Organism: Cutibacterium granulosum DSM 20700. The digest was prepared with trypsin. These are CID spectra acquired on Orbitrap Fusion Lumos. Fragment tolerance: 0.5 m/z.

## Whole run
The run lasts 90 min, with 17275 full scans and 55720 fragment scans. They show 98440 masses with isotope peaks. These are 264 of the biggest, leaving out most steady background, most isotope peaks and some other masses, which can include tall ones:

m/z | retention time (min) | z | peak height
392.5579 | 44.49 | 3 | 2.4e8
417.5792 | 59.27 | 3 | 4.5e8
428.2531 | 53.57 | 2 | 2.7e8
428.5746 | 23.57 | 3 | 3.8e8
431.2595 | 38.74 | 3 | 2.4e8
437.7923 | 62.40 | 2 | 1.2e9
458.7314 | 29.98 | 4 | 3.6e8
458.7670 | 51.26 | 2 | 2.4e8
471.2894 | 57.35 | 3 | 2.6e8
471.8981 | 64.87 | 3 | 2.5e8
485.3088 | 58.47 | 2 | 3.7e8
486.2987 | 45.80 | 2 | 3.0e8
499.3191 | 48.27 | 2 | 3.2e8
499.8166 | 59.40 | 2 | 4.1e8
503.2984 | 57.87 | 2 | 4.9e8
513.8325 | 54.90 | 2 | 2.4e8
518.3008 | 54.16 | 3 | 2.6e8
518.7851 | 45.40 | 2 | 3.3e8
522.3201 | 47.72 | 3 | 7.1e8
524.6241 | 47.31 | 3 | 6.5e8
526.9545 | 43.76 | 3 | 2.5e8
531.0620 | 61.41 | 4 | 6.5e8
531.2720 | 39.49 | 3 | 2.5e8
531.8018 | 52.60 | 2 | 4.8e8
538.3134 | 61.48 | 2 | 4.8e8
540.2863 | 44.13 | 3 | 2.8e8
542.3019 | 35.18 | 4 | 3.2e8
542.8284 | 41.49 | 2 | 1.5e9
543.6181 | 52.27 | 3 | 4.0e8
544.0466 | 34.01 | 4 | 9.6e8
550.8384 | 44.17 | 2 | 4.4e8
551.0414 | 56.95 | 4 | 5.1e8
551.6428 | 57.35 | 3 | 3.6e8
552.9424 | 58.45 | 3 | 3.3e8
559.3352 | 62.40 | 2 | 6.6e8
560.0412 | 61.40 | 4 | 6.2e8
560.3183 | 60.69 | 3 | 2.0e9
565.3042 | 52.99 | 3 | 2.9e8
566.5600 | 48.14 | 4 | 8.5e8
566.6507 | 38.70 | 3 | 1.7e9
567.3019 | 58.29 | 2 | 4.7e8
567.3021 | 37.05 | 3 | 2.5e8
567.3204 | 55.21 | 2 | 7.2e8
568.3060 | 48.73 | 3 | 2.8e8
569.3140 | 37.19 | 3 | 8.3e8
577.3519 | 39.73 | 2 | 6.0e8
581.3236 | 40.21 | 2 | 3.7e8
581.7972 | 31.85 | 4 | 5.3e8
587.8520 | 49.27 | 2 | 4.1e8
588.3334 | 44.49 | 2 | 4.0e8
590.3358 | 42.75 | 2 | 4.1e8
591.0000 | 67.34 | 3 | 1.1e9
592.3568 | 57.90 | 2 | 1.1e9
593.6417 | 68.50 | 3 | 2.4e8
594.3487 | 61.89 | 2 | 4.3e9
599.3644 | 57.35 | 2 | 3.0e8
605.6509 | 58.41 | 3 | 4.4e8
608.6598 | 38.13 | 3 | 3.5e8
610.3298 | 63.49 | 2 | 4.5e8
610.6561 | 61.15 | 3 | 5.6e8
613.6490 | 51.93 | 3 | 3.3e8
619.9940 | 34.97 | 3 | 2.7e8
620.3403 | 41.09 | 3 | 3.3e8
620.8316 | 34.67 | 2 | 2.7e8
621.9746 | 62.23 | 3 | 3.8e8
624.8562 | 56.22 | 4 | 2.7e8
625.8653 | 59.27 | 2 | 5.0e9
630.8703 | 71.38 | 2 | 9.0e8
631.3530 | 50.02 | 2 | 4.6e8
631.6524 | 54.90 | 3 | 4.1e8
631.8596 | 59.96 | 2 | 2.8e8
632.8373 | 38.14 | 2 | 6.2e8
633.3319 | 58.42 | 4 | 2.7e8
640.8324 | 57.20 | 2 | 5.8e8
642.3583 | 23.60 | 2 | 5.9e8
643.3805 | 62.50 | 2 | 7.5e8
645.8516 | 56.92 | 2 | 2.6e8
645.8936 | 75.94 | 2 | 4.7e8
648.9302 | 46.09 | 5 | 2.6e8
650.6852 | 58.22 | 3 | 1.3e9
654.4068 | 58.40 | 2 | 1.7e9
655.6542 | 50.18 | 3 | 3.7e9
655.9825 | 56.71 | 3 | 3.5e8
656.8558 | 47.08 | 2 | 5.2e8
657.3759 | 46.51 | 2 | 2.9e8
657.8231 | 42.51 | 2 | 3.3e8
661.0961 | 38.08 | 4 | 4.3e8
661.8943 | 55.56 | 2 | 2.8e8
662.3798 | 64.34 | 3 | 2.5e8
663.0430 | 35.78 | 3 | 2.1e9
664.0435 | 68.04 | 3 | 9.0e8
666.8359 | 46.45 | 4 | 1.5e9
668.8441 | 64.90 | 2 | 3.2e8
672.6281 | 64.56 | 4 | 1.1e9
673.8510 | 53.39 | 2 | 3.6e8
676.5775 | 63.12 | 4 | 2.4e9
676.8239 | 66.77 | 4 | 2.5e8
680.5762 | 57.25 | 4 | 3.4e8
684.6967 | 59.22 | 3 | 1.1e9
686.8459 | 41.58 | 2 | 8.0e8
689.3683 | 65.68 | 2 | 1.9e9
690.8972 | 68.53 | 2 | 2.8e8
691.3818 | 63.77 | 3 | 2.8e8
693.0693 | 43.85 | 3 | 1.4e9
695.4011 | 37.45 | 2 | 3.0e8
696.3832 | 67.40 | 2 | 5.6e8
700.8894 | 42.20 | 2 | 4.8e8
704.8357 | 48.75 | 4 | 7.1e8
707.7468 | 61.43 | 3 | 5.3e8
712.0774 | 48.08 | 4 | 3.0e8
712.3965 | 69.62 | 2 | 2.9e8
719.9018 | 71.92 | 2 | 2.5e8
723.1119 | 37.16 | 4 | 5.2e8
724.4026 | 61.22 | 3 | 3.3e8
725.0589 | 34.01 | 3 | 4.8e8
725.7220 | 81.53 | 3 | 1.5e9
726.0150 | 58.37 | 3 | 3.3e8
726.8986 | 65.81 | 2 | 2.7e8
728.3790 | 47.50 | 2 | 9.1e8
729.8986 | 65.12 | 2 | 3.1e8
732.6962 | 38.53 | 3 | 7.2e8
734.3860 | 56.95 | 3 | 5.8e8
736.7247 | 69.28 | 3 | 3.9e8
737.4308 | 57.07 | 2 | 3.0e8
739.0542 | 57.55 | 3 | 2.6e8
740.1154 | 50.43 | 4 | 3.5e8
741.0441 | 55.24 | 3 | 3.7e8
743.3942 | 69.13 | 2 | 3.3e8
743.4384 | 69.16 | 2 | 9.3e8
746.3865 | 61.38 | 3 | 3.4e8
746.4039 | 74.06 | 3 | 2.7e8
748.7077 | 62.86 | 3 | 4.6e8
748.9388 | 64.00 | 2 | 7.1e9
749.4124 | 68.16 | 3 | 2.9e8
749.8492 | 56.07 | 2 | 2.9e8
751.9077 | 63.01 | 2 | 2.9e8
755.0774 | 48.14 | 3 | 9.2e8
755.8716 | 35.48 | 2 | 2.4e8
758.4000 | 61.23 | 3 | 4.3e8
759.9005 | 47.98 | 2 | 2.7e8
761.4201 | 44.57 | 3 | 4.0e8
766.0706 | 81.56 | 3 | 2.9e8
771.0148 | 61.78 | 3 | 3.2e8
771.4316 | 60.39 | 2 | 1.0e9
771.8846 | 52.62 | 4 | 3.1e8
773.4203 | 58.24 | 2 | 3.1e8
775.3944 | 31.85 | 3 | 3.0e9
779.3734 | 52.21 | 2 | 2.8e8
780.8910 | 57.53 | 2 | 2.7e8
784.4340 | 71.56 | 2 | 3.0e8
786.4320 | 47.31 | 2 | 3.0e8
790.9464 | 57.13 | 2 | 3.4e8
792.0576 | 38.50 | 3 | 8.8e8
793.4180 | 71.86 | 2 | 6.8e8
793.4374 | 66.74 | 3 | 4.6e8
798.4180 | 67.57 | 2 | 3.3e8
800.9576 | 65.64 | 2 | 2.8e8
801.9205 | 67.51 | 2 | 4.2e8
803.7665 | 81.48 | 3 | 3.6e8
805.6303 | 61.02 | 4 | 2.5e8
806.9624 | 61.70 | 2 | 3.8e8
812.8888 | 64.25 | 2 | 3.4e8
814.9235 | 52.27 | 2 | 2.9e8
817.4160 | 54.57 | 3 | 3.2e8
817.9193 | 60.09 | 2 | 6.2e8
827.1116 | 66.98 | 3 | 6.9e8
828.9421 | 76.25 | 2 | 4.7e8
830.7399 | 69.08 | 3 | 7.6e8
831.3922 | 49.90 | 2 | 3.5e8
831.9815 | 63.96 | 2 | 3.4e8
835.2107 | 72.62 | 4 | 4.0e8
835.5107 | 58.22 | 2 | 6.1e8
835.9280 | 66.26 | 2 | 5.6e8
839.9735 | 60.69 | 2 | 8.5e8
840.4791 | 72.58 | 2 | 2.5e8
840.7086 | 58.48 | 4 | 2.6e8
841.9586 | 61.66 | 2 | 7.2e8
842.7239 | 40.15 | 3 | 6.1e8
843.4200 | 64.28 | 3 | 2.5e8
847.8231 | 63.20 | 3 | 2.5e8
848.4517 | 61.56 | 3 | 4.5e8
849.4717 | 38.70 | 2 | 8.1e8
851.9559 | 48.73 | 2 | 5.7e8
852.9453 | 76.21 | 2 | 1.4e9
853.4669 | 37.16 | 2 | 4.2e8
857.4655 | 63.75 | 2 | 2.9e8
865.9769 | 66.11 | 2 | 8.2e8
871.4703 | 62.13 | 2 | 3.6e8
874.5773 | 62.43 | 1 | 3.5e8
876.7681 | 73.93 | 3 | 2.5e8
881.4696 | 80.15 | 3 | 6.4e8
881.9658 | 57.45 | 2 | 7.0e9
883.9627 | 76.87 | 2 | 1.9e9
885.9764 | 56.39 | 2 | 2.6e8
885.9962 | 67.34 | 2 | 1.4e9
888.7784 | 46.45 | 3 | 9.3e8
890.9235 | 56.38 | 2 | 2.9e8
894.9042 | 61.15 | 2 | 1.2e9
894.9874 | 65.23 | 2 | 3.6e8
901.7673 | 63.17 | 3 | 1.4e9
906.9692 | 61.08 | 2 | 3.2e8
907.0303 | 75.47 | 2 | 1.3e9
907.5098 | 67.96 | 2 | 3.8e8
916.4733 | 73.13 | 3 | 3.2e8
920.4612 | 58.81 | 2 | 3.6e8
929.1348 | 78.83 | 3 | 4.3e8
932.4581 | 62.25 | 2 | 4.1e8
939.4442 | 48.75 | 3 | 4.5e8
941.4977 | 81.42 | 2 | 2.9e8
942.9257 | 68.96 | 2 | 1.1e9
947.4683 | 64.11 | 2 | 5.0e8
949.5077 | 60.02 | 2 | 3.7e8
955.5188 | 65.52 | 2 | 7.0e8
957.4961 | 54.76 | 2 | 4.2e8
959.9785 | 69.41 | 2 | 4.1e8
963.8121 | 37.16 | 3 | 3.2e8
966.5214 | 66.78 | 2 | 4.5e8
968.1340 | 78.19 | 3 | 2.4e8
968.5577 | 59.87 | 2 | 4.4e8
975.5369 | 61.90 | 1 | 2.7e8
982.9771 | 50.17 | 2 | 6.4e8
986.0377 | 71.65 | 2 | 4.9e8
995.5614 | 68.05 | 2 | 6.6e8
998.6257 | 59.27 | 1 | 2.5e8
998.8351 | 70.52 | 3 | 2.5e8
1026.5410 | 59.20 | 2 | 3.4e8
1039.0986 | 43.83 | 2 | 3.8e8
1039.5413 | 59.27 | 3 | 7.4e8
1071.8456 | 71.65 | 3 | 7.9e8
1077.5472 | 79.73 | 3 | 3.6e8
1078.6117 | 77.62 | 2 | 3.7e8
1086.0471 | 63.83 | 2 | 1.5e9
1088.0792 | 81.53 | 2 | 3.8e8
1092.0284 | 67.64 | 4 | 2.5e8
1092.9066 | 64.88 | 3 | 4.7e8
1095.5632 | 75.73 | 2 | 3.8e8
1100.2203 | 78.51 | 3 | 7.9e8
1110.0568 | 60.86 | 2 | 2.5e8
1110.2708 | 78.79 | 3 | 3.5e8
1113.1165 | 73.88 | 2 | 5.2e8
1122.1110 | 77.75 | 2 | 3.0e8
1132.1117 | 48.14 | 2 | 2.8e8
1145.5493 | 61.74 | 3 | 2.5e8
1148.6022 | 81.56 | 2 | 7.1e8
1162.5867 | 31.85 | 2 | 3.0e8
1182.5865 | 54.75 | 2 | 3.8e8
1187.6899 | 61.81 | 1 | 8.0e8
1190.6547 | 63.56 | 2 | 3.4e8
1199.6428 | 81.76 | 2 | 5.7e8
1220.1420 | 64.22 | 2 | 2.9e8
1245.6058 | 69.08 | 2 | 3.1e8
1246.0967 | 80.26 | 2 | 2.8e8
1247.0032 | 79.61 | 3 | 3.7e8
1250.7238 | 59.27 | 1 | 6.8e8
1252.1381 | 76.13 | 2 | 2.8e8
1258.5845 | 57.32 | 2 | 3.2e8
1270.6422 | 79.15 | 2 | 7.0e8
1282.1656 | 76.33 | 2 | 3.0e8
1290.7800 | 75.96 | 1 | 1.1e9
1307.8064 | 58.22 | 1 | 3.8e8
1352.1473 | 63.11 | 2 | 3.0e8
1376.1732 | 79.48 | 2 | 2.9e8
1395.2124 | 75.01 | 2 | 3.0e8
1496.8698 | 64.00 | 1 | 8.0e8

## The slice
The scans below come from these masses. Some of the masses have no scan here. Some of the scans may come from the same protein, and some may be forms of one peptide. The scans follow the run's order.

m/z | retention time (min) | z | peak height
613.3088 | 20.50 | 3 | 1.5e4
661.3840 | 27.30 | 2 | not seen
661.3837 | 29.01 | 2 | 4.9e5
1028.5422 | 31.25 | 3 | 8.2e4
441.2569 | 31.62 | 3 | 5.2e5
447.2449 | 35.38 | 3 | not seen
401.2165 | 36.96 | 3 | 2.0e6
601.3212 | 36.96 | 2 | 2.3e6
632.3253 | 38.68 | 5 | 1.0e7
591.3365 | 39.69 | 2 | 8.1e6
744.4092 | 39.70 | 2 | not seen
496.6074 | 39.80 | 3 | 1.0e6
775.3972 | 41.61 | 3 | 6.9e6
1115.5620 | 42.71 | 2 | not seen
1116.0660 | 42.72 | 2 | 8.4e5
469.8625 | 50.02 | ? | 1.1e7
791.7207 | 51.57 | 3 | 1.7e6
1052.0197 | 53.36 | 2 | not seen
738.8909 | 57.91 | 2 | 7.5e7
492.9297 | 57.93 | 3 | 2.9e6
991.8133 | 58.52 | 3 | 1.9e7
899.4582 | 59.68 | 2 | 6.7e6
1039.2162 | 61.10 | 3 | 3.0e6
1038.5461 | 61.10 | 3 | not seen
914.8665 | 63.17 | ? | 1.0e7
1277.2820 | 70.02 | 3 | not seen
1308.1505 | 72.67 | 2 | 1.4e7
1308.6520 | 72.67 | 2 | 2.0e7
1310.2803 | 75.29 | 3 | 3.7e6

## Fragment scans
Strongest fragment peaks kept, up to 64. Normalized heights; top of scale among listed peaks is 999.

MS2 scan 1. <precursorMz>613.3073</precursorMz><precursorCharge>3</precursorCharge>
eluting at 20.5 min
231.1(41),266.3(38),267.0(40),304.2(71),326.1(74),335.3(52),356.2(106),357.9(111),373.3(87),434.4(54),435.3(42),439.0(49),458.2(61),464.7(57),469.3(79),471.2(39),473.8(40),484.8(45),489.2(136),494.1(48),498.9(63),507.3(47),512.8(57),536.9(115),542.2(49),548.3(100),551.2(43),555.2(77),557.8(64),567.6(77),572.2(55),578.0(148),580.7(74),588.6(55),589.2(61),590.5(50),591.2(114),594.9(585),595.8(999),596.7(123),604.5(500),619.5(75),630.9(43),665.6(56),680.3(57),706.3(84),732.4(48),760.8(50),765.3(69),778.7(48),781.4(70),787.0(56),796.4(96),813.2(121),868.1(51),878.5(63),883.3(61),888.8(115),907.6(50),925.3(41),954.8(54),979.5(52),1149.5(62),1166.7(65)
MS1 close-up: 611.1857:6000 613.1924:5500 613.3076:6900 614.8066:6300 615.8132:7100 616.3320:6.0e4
Assignment: unknown

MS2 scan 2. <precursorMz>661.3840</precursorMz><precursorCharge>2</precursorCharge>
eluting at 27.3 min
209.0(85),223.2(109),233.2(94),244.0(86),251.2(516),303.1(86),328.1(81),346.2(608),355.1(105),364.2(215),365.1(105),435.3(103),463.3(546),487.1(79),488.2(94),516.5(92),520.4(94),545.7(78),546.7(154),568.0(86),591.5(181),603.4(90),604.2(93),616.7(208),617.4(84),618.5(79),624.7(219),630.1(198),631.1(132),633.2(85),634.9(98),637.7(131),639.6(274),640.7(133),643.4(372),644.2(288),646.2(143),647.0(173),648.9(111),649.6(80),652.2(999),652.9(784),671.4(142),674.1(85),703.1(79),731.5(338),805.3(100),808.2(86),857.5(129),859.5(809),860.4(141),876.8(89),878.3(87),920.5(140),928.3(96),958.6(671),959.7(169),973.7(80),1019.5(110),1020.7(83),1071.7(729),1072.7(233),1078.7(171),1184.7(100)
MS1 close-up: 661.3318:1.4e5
Assignment: HLLVGAGASGGVVGK, confident, 99%
Protein: L-lactate permease (H641_03847, U1FC50)
Marked peaks: 303.1 is y3 | 603.4 is y7 | 731.5 is y9 | 859.5 is y11 | 958.6 is y12 | 1071.7 is y13 | 1184.7 is y14 | 251.2 is b2 | 364.2 is b3 | 463.3 is b4 | 520.4 is b5 | 591.5 is b6 | 920.5 is b11 | 233.2 is b2-18 | 346.2 is b3-18 | 223.2 is a2 | 435.3 is a4 | 652.2 is precursor-18(2+) | 860.4 is y11 M+1 | 959.7 is y12 M+1 | 1072.7 is y13 M+1

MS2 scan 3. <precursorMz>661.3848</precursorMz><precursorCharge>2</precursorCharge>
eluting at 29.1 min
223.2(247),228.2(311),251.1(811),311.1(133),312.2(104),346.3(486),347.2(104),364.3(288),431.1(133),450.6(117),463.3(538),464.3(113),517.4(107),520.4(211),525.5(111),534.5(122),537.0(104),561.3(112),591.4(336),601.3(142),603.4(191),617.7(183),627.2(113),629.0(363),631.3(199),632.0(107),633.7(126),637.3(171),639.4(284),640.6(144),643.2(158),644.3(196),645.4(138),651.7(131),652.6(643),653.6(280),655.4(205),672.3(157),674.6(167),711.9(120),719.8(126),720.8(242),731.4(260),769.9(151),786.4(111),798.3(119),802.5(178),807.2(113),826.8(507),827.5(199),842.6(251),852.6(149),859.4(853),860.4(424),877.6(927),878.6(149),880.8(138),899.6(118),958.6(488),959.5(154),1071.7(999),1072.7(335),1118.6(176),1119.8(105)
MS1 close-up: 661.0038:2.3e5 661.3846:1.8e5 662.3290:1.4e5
Same precursor as scan 2, but 2 min later. Recurring here: that scan's b4, b5, b6, y7, y9, y11, y12 and y13.
Assignment: HLLVGAGASGGVVGK, confident, 99%
Protein: L-lactate permease (H641_03847, U1FC50)
Marked peaks: 603.4 is y7 | 731.4 is y9 | 802.5 is y10 | 859.4 is y11 | 958.6 is y12 | 1071.7 is y13 | 251.1 is b2 | 364.3 is b3 | 463.3 is b4 | 520.4 is b5 | 591.4 is b6 | 1118.6 is b13 | 346.3 is b3-18 | 223.2 is a2 | 652.6 is precursor-18(2+) | 464.3 is b4 M+1 | 860.4 is y11 M+1 | 959.5 is y12 M+1 | 1072.7 is y13 M+1

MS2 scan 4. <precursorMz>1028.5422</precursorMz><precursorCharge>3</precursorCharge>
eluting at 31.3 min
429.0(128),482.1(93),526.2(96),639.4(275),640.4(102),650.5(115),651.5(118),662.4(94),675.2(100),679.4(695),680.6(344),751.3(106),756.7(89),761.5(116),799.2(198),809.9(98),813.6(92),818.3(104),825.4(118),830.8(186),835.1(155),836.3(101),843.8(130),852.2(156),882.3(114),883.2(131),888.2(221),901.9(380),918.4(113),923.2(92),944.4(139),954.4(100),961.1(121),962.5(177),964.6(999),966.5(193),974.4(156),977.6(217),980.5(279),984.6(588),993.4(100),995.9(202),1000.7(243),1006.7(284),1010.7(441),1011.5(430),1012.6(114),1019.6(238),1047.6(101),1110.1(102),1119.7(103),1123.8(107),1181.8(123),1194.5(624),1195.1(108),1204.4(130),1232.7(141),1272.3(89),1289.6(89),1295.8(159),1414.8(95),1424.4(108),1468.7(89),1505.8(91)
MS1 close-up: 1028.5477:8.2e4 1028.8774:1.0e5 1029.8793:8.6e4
Assignment: unidentified

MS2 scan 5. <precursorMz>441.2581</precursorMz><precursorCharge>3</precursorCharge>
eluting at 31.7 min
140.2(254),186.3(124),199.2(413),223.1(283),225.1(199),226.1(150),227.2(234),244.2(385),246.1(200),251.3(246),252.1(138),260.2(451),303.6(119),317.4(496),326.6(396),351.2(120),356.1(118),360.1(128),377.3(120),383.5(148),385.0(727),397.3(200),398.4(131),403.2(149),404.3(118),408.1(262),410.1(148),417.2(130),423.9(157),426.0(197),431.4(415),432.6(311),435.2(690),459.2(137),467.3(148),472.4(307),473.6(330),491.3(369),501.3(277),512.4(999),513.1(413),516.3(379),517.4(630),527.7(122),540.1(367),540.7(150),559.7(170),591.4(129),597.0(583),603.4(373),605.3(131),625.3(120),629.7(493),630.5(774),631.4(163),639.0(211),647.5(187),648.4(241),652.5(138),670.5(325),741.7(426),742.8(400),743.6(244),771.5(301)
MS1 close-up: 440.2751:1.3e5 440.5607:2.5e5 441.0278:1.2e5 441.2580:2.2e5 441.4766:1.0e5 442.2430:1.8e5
Same neutral mass as scan 2, at another charge, but 4 min later. The peaks in common include that scan's b2, b6 and y7.
Assignment: HLLVGAGASGGVVGK, fairly confident, 95%
Protein: L-lactate permease (H641_03847, U1FC50)
Marked peaks: 459.2 is y5 | 516.3 is y6 | 603.4 is y7 | 251.3 is b2 | 591.4 is b6 | 648.4 is b7 | 559.7 is b13(2+) | 223.1 is a2

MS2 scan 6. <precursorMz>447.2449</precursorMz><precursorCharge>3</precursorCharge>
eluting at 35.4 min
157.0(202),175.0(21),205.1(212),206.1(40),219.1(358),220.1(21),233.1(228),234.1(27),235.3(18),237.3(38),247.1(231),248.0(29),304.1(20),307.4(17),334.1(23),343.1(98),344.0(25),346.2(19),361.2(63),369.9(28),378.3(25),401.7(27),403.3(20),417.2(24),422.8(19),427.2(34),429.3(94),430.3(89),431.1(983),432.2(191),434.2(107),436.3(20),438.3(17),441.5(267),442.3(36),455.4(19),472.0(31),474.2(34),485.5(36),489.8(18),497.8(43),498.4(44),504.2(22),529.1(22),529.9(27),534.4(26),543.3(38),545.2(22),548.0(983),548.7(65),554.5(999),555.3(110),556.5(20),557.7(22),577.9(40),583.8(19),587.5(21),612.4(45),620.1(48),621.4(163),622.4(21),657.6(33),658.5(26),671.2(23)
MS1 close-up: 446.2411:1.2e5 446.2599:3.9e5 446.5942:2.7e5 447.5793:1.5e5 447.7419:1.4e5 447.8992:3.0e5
Assignment: TMLQIHAGLAER, leaning, 75%
Protein: Glycosyl transferase (H641_09633, U1GDH2), if the peptide is right
Marked peaks: 175.0 is y1 | 434.2 is y8(2+) | 554.5 is y10(2+) | 233.1 is b2 | 474.2 is b4 | 157.0 is y1-18 | 205.1 is a2 | 441.5 is precursor-18(3+)

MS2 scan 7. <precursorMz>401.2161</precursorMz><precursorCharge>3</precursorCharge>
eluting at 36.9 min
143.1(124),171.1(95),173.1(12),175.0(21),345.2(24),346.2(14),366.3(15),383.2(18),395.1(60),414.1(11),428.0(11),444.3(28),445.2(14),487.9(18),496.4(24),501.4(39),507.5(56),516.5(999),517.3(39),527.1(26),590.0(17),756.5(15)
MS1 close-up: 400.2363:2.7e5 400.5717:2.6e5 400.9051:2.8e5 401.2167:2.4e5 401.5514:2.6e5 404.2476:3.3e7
Assignment: GIGSVLFSHER, confident, 99%
Protein: Glycosyl transferase (H641_09633, U1GDH2)
Marked peaks: 175.0 is y1 | 444.3 is y7(2+) | 516.5 is y9(2+) | 171.1 is b2 | 527.1 is b6 | 143.1 is a2

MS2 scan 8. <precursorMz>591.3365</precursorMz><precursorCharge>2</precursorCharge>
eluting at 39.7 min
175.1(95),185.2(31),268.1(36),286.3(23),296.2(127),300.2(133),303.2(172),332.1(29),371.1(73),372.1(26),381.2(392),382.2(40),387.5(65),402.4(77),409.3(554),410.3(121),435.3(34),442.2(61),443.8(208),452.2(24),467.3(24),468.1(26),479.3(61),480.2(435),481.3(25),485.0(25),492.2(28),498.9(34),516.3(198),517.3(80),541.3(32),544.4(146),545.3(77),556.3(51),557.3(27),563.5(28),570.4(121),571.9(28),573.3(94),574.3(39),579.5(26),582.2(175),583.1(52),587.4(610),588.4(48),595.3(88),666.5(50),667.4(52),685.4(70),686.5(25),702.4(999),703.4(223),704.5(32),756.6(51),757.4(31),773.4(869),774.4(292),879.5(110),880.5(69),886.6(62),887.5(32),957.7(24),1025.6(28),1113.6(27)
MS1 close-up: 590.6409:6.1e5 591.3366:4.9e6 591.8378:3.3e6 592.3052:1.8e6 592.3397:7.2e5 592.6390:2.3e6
Assignment: [Gln->pyro-Glu]-QLALADANVKR, confident, 99%
Protein: Leucine--tRNA ligase (leuS, A0A9X5LUF7)
Marked peaks: 175.1 is y1 | 303.2 is y2 | 402.4 is y3 | 516.3 is y4 | 587.4 is y5 | 702.4 is y6 | 773.4 is y7 | 886.6 is y8 | 443.8 is y8(2+) | 957.7 is y9 | 479.3 is y9(2+) | 296.2 is b3 | 409.3 is b4 | 480.2 is b5 | 595.3 is b6 | 666.5 is b7 | 879.5 is b9 | 570.4 is y5-17 | 685.4 is y6-17 | 268.1 is a3 | 381.2 is a4 | 582.2 is precursor-18(2+) | 410.3 is b4 M+1 | 481.3 is b5 M+1 | 517.3 is y4 M+1 | 588.4 is y5 M+1 | 686.5 is y6-17 M+1 | 703.4 is y6 M+1 | 774.4 is y7 M+1 | 880.5 is b9 M+1 | 887.5 is y8 M+1

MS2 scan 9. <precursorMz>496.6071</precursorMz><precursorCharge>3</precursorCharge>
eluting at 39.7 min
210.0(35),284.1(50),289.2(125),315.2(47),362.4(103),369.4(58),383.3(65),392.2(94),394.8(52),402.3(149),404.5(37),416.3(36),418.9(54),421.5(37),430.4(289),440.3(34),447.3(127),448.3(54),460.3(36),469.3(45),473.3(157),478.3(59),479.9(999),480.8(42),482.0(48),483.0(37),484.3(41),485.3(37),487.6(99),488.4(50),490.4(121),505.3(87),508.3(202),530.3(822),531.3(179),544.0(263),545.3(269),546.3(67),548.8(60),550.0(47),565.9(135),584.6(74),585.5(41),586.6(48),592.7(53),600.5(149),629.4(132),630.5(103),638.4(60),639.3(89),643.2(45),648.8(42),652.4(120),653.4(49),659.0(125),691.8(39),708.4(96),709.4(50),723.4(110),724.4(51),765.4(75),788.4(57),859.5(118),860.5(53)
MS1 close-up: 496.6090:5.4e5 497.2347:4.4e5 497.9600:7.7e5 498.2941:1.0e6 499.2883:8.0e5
Assignment: RQFGVEAAVGALNR, fairly confident, 90%
Protein: Glycosyl transferase (H641_09633, U1GDH2)
Marked peaks: 289.2 is y2 | 402.3 is y3 | 473.3 is y4 | 530.3 is y5 | 629.4 is y6 | 788.4 is b7 | 394.8 is b7(2+) | 859.5 is b8 | 430.4 is b8(2+) | 479.9 is b9(2+) | 508.3 is b10(2+) | 544.0 is b11(2+) | 600.5 is b12(2+) | 531.3 is y5 M+1 | 860.5 is b8 M+1

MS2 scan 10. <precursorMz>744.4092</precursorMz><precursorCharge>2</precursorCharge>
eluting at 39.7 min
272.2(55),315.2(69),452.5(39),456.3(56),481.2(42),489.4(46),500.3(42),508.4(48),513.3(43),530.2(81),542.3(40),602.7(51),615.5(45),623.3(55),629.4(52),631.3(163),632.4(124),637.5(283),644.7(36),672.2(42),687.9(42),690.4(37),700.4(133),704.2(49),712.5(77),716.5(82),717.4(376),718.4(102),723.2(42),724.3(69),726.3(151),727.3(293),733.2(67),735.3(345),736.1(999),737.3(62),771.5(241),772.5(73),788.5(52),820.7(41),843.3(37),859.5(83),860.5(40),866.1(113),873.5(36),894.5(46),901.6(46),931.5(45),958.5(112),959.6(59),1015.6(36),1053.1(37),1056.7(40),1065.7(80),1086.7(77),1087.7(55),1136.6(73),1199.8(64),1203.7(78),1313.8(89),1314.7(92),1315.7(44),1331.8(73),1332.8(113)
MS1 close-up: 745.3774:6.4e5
Same neutral mass as scan 9, at another charge and at about the same time. Shared peaks include that scan's b7, b8, y5 and y6.
Assignment: RQFGVEAAVGALNR, confident, 99%
Protein: Glycosyl transferase (H641_09633, U1GDH2)
Marked peaks: 530.2 is y5 | 629.4 is y6 | 771.5 is y8 | 1056.7 is y11 | 1203.7 is y12 | 1331.8 is y13 | 489.4 is b4 | 717.4 is b6 | 788.5 is b7 | 859.5 is b8 | 958.5 is b9 | 1015.6 is b10 | 1086.7 is b11 | 1199.8 is b12 | 1313.8 is b13 | 272.2 is y2-17 | 456.3 is y4-17 | 513.3 is y5-17 | 1314.7 is y13-17 | 700.4 is y7 or b6-17 | 735.3 is precursor-18(2+) | 718.4 is b6 M+1 | 772.5 is y8 M+1 | 860.5 is b8 M+1 | 959.6 is b9 M+1 | 1087.7 is b11 M+1 | 1315.7 is y13-17 M+1

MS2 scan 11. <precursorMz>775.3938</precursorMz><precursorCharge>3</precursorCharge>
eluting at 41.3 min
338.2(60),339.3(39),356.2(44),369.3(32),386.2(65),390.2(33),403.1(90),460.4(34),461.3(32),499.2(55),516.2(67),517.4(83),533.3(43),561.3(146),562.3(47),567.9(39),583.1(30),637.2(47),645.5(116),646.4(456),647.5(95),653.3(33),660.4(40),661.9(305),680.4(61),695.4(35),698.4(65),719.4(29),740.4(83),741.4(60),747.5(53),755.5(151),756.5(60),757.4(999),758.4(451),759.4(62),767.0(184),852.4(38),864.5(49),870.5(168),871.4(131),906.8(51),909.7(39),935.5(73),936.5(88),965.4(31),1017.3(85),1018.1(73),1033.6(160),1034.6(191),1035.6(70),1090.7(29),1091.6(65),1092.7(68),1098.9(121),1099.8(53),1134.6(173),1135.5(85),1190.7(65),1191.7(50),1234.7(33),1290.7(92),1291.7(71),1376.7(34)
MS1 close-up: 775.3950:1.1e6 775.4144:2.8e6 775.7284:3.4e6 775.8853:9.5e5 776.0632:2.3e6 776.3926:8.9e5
Assignment: no peptide assigned

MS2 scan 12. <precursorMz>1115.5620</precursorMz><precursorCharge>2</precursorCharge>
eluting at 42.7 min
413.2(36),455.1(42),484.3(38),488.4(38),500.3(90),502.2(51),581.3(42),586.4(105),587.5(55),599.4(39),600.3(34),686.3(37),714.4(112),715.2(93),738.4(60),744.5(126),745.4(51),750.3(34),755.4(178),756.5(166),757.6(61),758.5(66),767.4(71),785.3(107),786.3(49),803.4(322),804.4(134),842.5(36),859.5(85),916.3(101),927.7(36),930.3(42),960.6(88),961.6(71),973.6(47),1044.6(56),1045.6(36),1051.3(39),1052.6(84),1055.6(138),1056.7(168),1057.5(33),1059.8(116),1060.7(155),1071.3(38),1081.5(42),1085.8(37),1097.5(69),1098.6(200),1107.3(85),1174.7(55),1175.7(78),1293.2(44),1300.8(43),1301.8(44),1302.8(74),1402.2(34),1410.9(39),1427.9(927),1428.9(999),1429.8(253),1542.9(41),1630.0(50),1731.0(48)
Assignment: VADDVTSDPGVDVTTGDVALRK, fairly confident, 90%
Protein: Leucine--tRNA ligase (leuS, A0A9X5LUF7)
Marked peaks: 586.4 is y5 | 758.5 is y7 | 859.5 is y8 | 960.6 is y9 | 1059.8 is y10 | 1174.7 is y11 | 1427.9 is y14 | 714.4 is y14(2+) | 1542.9 is y15 | 1630.0 is y16 | 1731.0 is y17 | 500.3 is b5 | 803.4 is b8 | 1056.7 is b11 | 842.5 is y8-17 | 1410.9 is y14-17 | 785.3 is b8-18 | 786.3 is b8-18 M+1 | 804.4 is b8 M+1 | 1057.5 is b11 M+1 | 1428.9 is y14 M+1

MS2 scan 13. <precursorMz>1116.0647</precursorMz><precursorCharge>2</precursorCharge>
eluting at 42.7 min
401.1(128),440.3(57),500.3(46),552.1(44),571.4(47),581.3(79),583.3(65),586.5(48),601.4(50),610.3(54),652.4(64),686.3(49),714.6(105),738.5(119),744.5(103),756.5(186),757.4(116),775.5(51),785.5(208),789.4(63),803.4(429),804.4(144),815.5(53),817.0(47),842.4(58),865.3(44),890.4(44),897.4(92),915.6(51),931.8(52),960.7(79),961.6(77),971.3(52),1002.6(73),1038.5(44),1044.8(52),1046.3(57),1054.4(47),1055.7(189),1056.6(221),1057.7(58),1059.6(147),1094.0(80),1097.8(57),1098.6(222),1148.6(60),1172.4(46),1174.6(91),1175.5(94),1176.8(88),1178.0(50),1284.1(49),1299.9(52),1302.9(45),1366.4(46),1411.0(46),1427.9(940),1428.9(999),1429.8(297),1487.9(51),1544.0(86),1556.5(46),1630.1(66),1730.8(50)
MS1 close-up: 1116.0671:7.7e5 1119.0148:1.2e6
Assignment: VADDVTSDPGVDVTTGDVALRK with an M+1 precursor, fairly confident, 90%
Protein: Leucine--tRNA ligase (leuS, A0A9X5LUF7)
Marked peaks: 586.5 is y5 | 960.7 is y9 | 1059.6 is y10 | 1174.6 is y11 | 1427.9 is y14 | 714.6 is y14(2+) | 815.5 is y16(2+) | 1730.8 is y17 | 915.6 is y18(2+) | 401.1 is b4 | 500.3 is b5 | 601.4 is b6 | 803.4 is b8 | 1056.6 is b11 | 1411.0 is y14-17 | 583.3 is b6-18 | 785.5 is b8-18 | 1038.5 is b11-18 | 775.5 is a8 | 804.4 is b8 M+1 | 1057.7 is b11 M+1 | 1428.9 is y14 M+1

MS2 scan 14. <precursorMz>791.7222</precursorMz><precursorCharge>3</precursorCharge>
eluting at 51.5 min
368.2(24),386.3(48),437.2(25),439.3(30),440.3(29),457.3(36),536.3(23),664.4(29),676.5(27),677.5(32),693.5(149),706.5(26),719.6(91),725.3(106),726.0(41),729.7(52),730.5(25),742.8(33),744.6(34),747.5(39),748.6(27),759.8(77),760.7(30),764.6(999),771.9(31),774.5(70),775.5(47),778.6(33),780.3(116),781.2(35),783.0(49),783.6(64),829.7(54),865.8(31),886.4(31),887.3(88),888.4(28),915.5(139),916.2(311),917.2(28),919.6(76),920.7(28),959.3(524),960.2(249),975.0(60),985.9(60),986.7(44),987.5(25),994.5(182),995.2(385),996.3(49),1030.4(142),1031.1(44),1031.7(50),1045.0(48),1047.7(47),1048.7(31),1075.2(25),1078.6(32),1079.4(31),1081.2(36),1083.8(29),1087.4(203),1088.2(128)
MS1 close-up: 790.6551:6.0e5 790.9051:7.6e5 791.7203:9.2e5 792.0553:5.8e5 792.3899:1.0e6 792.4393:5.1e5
Assignment: SLNAASGDVTGYTAYLDKFHSR, fairly confident, 90%
Protein: Uncharacterized protein (H641_09049, U1F8F5)
Marked peaks: 780.3 is y13(2+) | 887.3 is y15(2+) | 915.5 is y16(2+) | 959.3 is y17(2+) | 994.5 is y18(2+) | 1030.4 is y19(2+) | 1087.4 is y20(2+) | 725.3 is y20(3+) | 386.3 is b4 | 457.3 is b5 | 368.2 is b4-18

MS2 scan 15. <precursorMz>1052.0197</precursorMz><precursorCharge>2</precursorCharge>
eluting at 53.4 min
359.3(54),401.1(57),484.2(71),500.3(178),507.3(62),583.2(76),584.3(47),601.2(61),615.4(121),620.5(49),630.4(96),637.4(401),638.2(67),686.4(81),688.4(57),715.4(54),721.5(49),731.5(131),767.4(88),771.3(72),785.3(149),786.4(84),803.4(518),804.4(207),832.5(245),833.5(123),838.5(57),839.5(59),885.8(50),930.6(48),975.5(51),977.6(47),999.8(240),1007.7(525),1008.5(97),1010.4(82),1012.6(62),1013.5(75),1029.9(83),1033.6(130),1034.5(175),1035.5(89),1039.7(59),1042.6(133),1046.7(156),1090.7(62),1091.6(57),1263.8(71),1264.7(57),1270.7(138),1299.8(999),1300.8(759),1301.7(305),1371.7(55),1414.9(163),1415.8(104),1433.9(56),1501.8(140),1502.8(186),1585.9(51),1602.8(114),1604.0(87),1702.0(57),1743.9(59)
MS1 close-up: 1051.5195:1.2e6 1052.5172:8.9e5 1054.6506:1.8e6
Assignment: VADDVTSDPGVDVTTGDVALR with an M+1 precursor, confident, 99%
Protein: Leucine--tRNA ligase (leuS, A0A9X5LUF7)
Marked peaks: 359.3 is y3 | 630.4 is y6 | 731.5 is y7 | 832.5 is y8 | 1046.7 is y10 | 1299.8 is y13 | 1414.9 is y14 | 1501.8 is y15 | 1602.8 is y16 | 1702.0 is y17 | 500.3 is b5 | 601.2 is b6 | 688.4 is b7 | 803.4 is b8 | 1270.7 is b13 | 1371.7 is b14 | 1743.9 is b18 | 1585.9 is y16-17 | 583.2 is b6-18 | 785.3 is b8-18 | 1042.6 is precursor-18(2+) | 786.4 is b8-18 M+1 | 804.4 is b8 M+1 | 833.5 is y8 M+1 | 1300.8 is y13 M+1 | 1415.8 is y14 M+1 | 1604.0 is y16 M+1

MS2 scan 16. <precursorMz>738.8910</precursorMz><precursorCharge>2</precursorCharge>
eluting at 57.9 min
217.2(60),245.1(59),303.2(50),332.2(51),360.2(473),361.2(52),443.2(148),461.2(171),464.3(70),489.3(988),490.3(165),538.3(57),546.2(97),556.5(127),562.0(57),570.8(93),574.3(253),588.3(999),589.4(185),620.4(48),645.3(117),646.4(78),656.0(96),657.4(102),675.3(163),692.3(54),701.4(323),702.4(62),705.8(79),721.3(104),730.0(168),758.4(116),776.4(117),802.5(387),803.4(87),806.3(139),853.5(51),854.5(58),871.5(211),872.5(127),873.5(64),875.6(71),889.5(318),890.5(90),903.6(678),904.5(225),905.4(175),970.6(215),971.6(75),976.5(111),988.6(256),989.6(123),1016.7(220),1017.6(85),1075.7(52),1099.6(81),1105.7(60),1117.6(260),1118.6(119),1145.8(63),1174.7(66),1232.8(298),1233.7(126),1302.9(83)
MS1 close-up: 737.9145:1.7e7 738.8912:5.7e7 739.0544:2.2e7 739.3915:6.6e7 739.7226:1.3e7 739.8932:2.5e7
Assignment: MISEITTLVEGQR, confident, 99%
Protein: Leucine--tRNA ligase (leuS, A0A9X5LUF7)
Marked peaks: 303.2 is y2 | 360.2 is y3 | 489.3 is y4 | 588.3 is y5 | 701.4 is y6 | 802.5 is y7 | 903.6 is y8 | 1016.7 is y9 | 1145.8 is y10 | 1232.8 is y11 | 245.1 is b2 | 332.2 is b3 | 461.2 is b4 | 574.3 is b5 | 675.3 is b6 | 776.4 is b7 | 889.5 is b8 | 988.6 is b9 | 1117.6 is b10 | 1174.7 is b11 | 443.2 is b4-18 | 556.5 is b5-18 | 657.4 is b6-18 | 758.4 is b7-18 | 871.5 is b8-18 | 970.6 is b9-18 | 1099.6 is b10-18 | 217.2 is a2 | 546.2 is a5 | 730.0 is precursor-18(2+) | 361.2 is y3 M+1 | 490.3 is y4 M+1 | 589.4 is y5 M+1 | 702.4 is y6 M+1 | 803.4 is y7 M+1 | 872.5 is b8-18 M+1 | 890.5 is b8 M+1 | 904.5 is y8 M+1 | 971.6 is b9-18 M+1 | 989.6 is b9 M+1 | 1017.6 is y9 M+1 | 1118.6 is b10 M+1 | 1233.7 is y11 M+1

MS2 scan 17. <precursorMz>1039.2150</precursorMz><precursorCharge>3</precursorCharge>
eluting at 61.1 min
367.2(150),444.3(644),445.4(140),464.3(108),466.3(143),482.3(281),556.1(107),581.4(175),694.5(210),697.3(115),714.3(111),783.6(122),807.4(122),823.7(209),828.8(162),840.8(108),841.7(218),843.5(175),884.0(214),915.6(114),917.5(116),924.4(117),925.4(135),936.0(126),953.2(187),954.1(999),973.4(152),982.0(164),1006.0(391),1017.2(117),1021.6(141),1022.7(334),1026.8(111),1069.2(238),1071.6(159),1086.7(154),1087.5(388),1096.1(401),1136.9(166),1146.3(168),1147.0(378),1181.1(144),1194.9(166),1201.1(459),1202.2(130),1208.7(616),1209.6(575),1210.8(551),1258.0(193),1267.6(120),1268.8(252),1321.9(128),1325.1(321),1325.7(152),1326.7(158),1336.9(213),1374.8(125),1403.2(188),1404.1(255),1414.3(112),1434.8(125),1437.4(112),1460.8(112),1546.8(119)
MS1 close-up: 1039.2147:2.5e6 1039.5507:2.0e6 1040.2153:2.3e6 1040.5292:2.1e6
Assignment: VPLGVDLETFHPSMRPQ[Deamidated]GLPTPQGDGVIR with an M+1 precursor, fairly confident, 90%
Protein: Glycosyl transferase (H641_09633, U1GDH2)
Marked peaks: 444.3 is y4 | 1022.7 is y19(2+) | 1096.1 is y20(2+) | 1147.0 is y21(2+) | 1267.6 is y23(2+) | 1325.1 is y24(2+) | 884.0 is y24(3+) | 1403.2 is y26(2+) | 936.0 is y26(3+) | 1006.0 is y28(3+) | 367.2 is b4 | 466.3 is b5 | 581.4 is b6 | 694.5 is b7 | 823.7 is b8 | 1071.6 is b10 | 1208.7 is b11 | 840.8 is b15(2+) | 982.0 is b18(2+) | 1087.5 is b20(2+) | 1414.3 is b27(2+) | 1021.6 is y10-18 | 1374.8 is y25(2+) or b13-18 | 445.4 is y4 M+1

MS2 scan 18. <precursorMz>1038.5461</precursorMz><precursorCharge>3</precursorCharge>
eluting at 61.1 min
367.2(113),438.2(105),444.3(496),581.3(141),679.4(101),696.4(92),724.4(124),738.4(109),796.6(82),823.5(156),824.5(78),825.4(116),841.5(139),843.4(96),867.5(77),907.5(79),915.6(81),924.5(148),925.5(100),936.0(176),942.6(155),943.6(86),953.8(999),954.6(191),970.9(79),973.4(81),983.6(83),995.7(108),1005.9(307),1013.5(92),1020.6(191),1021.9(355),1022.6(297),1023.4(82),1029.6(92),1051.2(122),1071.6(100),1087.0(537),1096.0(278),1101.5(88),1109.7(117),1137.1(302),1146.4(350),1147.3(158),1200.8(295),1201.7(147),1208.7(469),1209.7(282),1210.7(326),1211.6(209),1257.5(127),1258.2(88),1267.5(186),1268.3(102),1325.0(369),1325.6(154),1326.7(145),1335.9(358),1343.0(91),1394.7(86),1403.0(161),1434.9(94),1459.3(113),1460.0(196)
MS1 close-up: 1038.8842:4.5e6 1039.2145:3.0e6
Assignment: VPLGVDLETFHPSMRPQGLPTPQGDGVIR, confident, 99%
Protein: Glycosyl transferase (H641_09633, U1GDH2)
Marked peaks: 444.3 is y4 | 841.5 is y8 | 942.6 is y9 | 1209.7 is y12 | 1434.9 is y14 | 953.8 is y18(2+) | 1021.9 is y19(2+) | 1146.4 is y21(2+) | 1210.7 is y22(2+) | 1267.5 is y23(2+) | 1325.0 is y24(2+) | 1403.0 is y26(2+) | 1459.3 is y27(2+) | 1005.9 is y28(3+) | 367.2 is b4 | 581.3 is b6 | 823.5 is b8 | 924.5 is b9 | 1071.6 is b10 | 1208.7 is b11 | 1087.0 is b20(2+) | 1137.1 is b21(2+) | 1335.9 is b25(2+) | 907.5 is b9-17 | 943.6 is y9 M+1

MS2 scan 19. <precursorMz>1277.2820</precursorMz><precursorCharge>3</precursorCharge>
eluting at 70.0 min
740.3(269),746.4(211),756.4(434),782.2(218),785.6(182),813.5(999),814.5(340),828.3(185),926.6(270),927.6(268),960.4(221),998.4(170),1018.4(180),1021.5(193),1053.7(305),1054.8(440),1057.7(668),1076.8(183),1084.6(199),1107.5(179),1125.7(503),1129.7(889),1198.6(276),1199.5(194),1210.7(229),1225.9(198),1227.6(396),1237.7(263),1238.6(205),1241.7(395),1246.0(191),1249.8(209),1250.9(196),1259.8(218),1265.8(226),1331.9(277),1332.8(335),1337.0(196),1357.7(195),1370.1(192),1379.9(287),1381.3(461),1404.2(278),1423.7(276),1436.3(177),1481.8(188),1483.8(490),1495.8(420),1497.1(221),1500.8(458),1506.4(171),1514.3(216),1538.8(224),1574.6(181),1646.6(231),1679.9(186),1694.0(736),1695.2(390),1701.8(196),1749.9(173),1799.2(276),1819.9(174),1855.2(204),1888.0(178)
Assignment: no reliable match

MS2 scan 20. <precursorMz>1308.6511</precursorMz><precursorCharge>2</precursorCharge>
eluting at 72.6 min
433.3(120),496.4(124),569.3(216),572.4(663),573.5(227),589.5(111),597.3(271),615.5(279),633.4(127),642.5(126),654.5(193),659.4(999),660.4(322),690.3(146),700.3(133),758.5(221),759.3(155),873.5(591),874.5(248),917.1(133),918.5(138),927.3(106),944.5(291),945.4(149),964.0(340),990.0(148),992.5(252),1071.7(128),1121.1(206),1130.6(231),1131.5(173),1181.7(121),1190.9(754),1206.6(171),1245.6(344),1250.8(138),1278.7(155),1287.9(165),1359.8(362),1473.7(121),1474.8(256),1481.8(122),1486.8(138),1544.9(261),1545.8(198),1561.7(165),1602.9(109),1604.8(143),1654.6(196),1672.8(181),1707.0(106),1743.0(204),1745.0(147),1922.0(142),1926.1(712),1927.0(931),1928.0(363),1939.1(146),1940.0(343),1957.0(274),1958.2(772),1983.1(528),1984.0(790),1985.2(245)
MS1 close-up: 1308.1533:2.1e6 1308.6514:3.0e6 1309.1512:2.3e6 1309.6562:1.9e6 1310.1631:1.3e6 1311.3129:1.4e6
Assignment: TTVIFAGPPEEDIDWADVSPGASLK with an M+1 precursor, confident, 99%
Protein: Leucine--tRNA ligase (leuS, A0A9X5LUF7)
Marked peaks: 572.4 is y6 | 659.4 is y7 | 758.5 is y8 | 873.5 is y9 | 944.5 is y10 | 1130.6 is y11 | 1245.6 is y12 | 1473.7 is y14 | 1602.9 is y15 | 1926.1 is y18 | 1983.1 is y19 | 633.4 is b6 | 690.3 is b7 | 1743.0 is b16 | 1957.0 is b18 | 615.5 is b6-18 | 573.5 is y6 M+1 | 660.4 is y7 M+1 | 874.5 is y9 M+1 | 945.4 is y10 M+1 | 1131.5 is y11 M+1 | 1927.0 is y18 M+1 | 1984.0 is y19 M+1

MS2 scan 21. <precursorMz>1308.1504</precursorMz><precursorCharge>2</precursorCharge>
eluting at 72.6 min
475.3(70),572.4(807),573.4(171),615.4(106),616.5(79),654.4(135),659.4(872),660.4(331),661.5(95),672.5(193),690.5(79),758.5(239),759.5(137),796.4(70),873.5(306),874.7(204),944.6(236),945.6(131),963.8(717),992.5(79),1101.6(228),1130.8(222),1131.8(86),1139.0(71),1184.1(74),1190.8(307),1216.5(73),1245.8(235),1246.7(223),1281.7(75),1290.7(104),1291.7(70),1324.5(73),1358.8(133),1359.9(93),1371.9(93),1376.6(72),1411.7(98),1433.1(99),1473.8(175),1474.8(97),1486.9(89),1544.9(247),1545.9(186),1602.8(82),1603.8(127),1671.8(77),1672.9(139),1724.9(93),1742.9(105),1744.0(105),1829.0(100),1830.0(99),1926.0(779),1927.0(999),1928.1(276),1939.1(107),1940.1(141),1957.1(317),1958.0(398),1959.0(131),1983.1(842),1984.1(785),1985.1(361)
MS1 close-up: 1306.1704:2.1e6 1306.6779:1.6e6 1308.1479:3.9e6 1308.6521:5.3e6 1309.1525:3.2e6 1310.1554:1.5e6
Assignment: TTVIFAGPPEEDIDWADVSPGASLK, confident, 99%
Protein: Leucine--tRNA ligase (leuS, A0A9X5LUF7)
Marked peaks: 475.3 is y5 | 572.4 is y6 | 659.4 is y7 | 758.5 is y8 | 873.5 is y9 | 944.6 is y10 | 1130.8 is y11 | 1245.8 is y12 | 1358.8 is y13 | 1473.8 is y14 | 1602.8 is y15 | 1829.0 is y17 | 1926.0 is y18 | 963.8 is y18(2+) | 1983.1 is y19 | 690.5 is b7 | 1671.8 is b15 | 1742.9 is b16 | 1957.1 is b18 | 672.5 is b7-18 | 1724.9 is b16-18 | 1939.1 is b18-18 | 573.4 is y6 M+1 | 660.4 is y7 M+1 | 759.5 is y8 M+1 | 874.7 is y9 M+1 | 945.6 is y10 M+1 | 1131.8 is y11 M+1 | 1246.7 is y12 M+1 | 1359.9 is y13 M+1 | 1474.8 is y14 M+1 | 1744.0 is b16 M+1 | 1830.0 is y17 M+1 | 1927.0 is y18 M+1 | 1958.0 is b18 M+1 | 1984.1 is y19 M+1

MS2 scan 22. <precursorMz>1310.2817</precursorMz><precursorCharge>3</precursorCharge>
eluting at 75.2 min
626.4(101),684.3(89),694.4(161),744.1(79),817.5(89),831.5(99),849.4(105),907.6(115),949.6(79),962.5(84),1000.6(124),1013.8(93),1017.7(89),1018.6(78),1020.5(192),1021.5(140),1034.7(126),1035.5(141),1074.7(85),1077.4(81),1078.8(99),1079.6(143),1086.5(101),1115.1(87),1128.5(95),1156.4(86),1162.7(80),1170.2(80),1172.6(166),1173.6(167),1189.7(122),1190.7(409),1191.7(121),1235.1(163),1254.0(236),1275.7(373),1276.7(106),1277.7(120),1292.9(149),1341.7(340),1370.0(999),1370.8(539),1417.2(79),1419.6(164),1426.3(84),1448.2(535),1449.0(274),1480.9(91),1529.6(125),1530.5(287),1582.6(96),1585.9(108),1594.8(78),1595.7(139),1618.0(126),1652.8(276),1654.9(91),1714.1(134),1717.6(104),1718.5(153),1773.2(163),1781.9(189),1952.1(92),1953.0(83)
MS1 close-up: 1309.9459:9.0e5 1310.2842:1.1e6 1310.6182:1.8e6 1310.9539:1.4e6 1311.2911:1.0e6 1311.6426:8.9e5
Assignment: GLPVQMNMYGVGPDLQAMQ[Deamidated]DESSGFPVTFHGFVESR, tentative, 50%; or GLPVQMNMYGVGPDLQ[Deamidated]AMQDESSGFPVTFHGFVESR, doubtful, 30%
Protein: Glycosyl transferase (H641_09633, U1GDH2), if the peptide is right
Marked peaks (first sequence): 694.4 is y6 | 831.5 is y7 | 1275.7 is y11 | 949.6 is y17(2+) | 1115.1 is y20(2+) | 744.1 is y20(3+) | 1341.7 is y24(2+) | 1370.0 is y25(2+) | 1419.6 is y26(2+) | 1448.2 is y27(2+) | 1529.6 is y28(2+) | 1020.5 is y28(3+) | 1595.7 is y29(2+) | 1717.6 is y31(2+) | 1781.9 is y32(2+) | 626.4 is b6 | 1034.7 is b9 | 1190.7 is b11 | 1170.2 is y21-18(2+) | 1172.6 is b11-18 | 1162.7 is a11 | 1079.6 is y9 or y19(2+) | 1254.0 is y34(3+) or b24(2+) | 1191.7 is b11 M+1 | 1276.7 is y11 M+1

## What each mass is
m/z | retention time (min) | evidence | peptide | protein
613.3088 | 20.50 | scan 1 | unassigned | -
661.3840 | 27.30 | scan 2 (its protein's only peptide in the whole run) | HLLVGAGASGGVVGK | L-lactate permease (U1FC50) (rests on one peptide)
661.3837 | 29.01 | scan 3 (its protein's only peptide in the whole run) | HLLVGAGASGGVVGK | L-lactate permease (U1FC50) (rests on one peptide)
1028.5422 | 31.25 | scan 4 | unassigned | -
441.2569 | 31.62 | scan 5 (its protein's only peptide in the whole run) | HLLVGAGASGGVVGK | L-lactate permease (U1FC50) (rests on one peptide)
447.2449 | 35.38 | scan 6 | TMLQIHAGLAER (uncertain) | Glycosyl transferase (U1GDH2), if the peptide is right
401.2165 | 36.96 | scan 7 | GIGSVLFSHER | Glycosyl transferase (U1GDH2)
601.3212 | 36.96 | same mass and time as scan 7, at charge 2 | GIGSVLFSHER | Glycosyl transferase (U1GDH2)
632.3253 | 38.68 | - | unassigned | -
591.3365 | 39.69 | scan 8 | [Gln->pyro-Glu]-QLALADANVKR | leuS
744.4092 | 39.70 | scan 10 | RQFGVEAAVGALNR | Glycosyl transferase (U1GDH2)
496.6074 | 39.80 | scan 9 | RQFGVEAAVGALNR | Glycosyl transferase (U1GDH2)
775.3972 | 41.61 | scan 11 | unassigned | -
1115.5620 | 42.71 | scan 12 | VADDVTSDPGVDVTTGDVALRK | leuS
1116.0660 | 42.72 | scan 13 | VADDVTSDPGVDVTTGDVALRK with an M+1 precursor | leuS
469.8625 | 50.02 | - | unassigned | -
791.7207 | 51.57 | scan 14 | SLNAASGDVTGYTAYLDKFHSR | Uncharacterized protein (U1F8F5)
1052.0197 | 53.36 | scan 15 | VADDVTSDPGVDVTTGDVALR with an M+1 precursor | leuS
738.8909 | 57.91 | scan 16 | MISEITTLVEGQR | leuS
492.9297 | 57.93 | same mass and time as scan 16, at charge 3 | MISEITTLVEGQR | leuS
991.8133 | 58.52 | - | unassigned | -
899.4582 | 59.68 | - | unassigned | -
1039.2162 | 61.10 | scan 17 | VPLGVDLETFHPSMRPQ[Deamidated]GLPTPQGDGVIR with an M+1 precursor | Glycosyl transferase (U1GDH2)
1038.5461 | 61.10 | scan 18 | VPLGVDLETFHPSMRPQGLPTPQGDGVIR | Glycosyl transferase (U1GDH2)
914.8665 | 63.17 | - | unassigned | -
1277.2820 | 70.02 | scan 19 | unassigned | -
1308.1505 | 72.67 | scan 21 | TTVIFAGPPEEDIDWADVSPGASLK | leuS
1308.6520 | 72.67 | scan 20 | TTVIFAGPPEEDIDWADVSPGASLK with an M+1 precursor | leuS
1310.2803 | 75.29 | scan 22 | GLPVQMNMYGVGPDLQAMQ[Deamidated]DESSGFPVTFHGFVESR (only a guess) | Glycosyl transferase (U1GDH2), if the peptide is right

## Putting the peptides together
- Scans 7, 9, 10, 17 and 18: 3 peptides of Glycosyl transferase (H641_09633, U1GDH2). These scans cover residues 110-120, 131-144 and 174-202 of its 414 residues. Scans 6 and 22 may belong here too.
- Scans 8, 12, 13, 15, 16, 20 and 21: 5 peptides of Leucine--tRNA ligase (leuS, A0A9X5LUF7). These scans cover residues 617-641, 649-670, 675-687 and 794-804 of its 827 residues.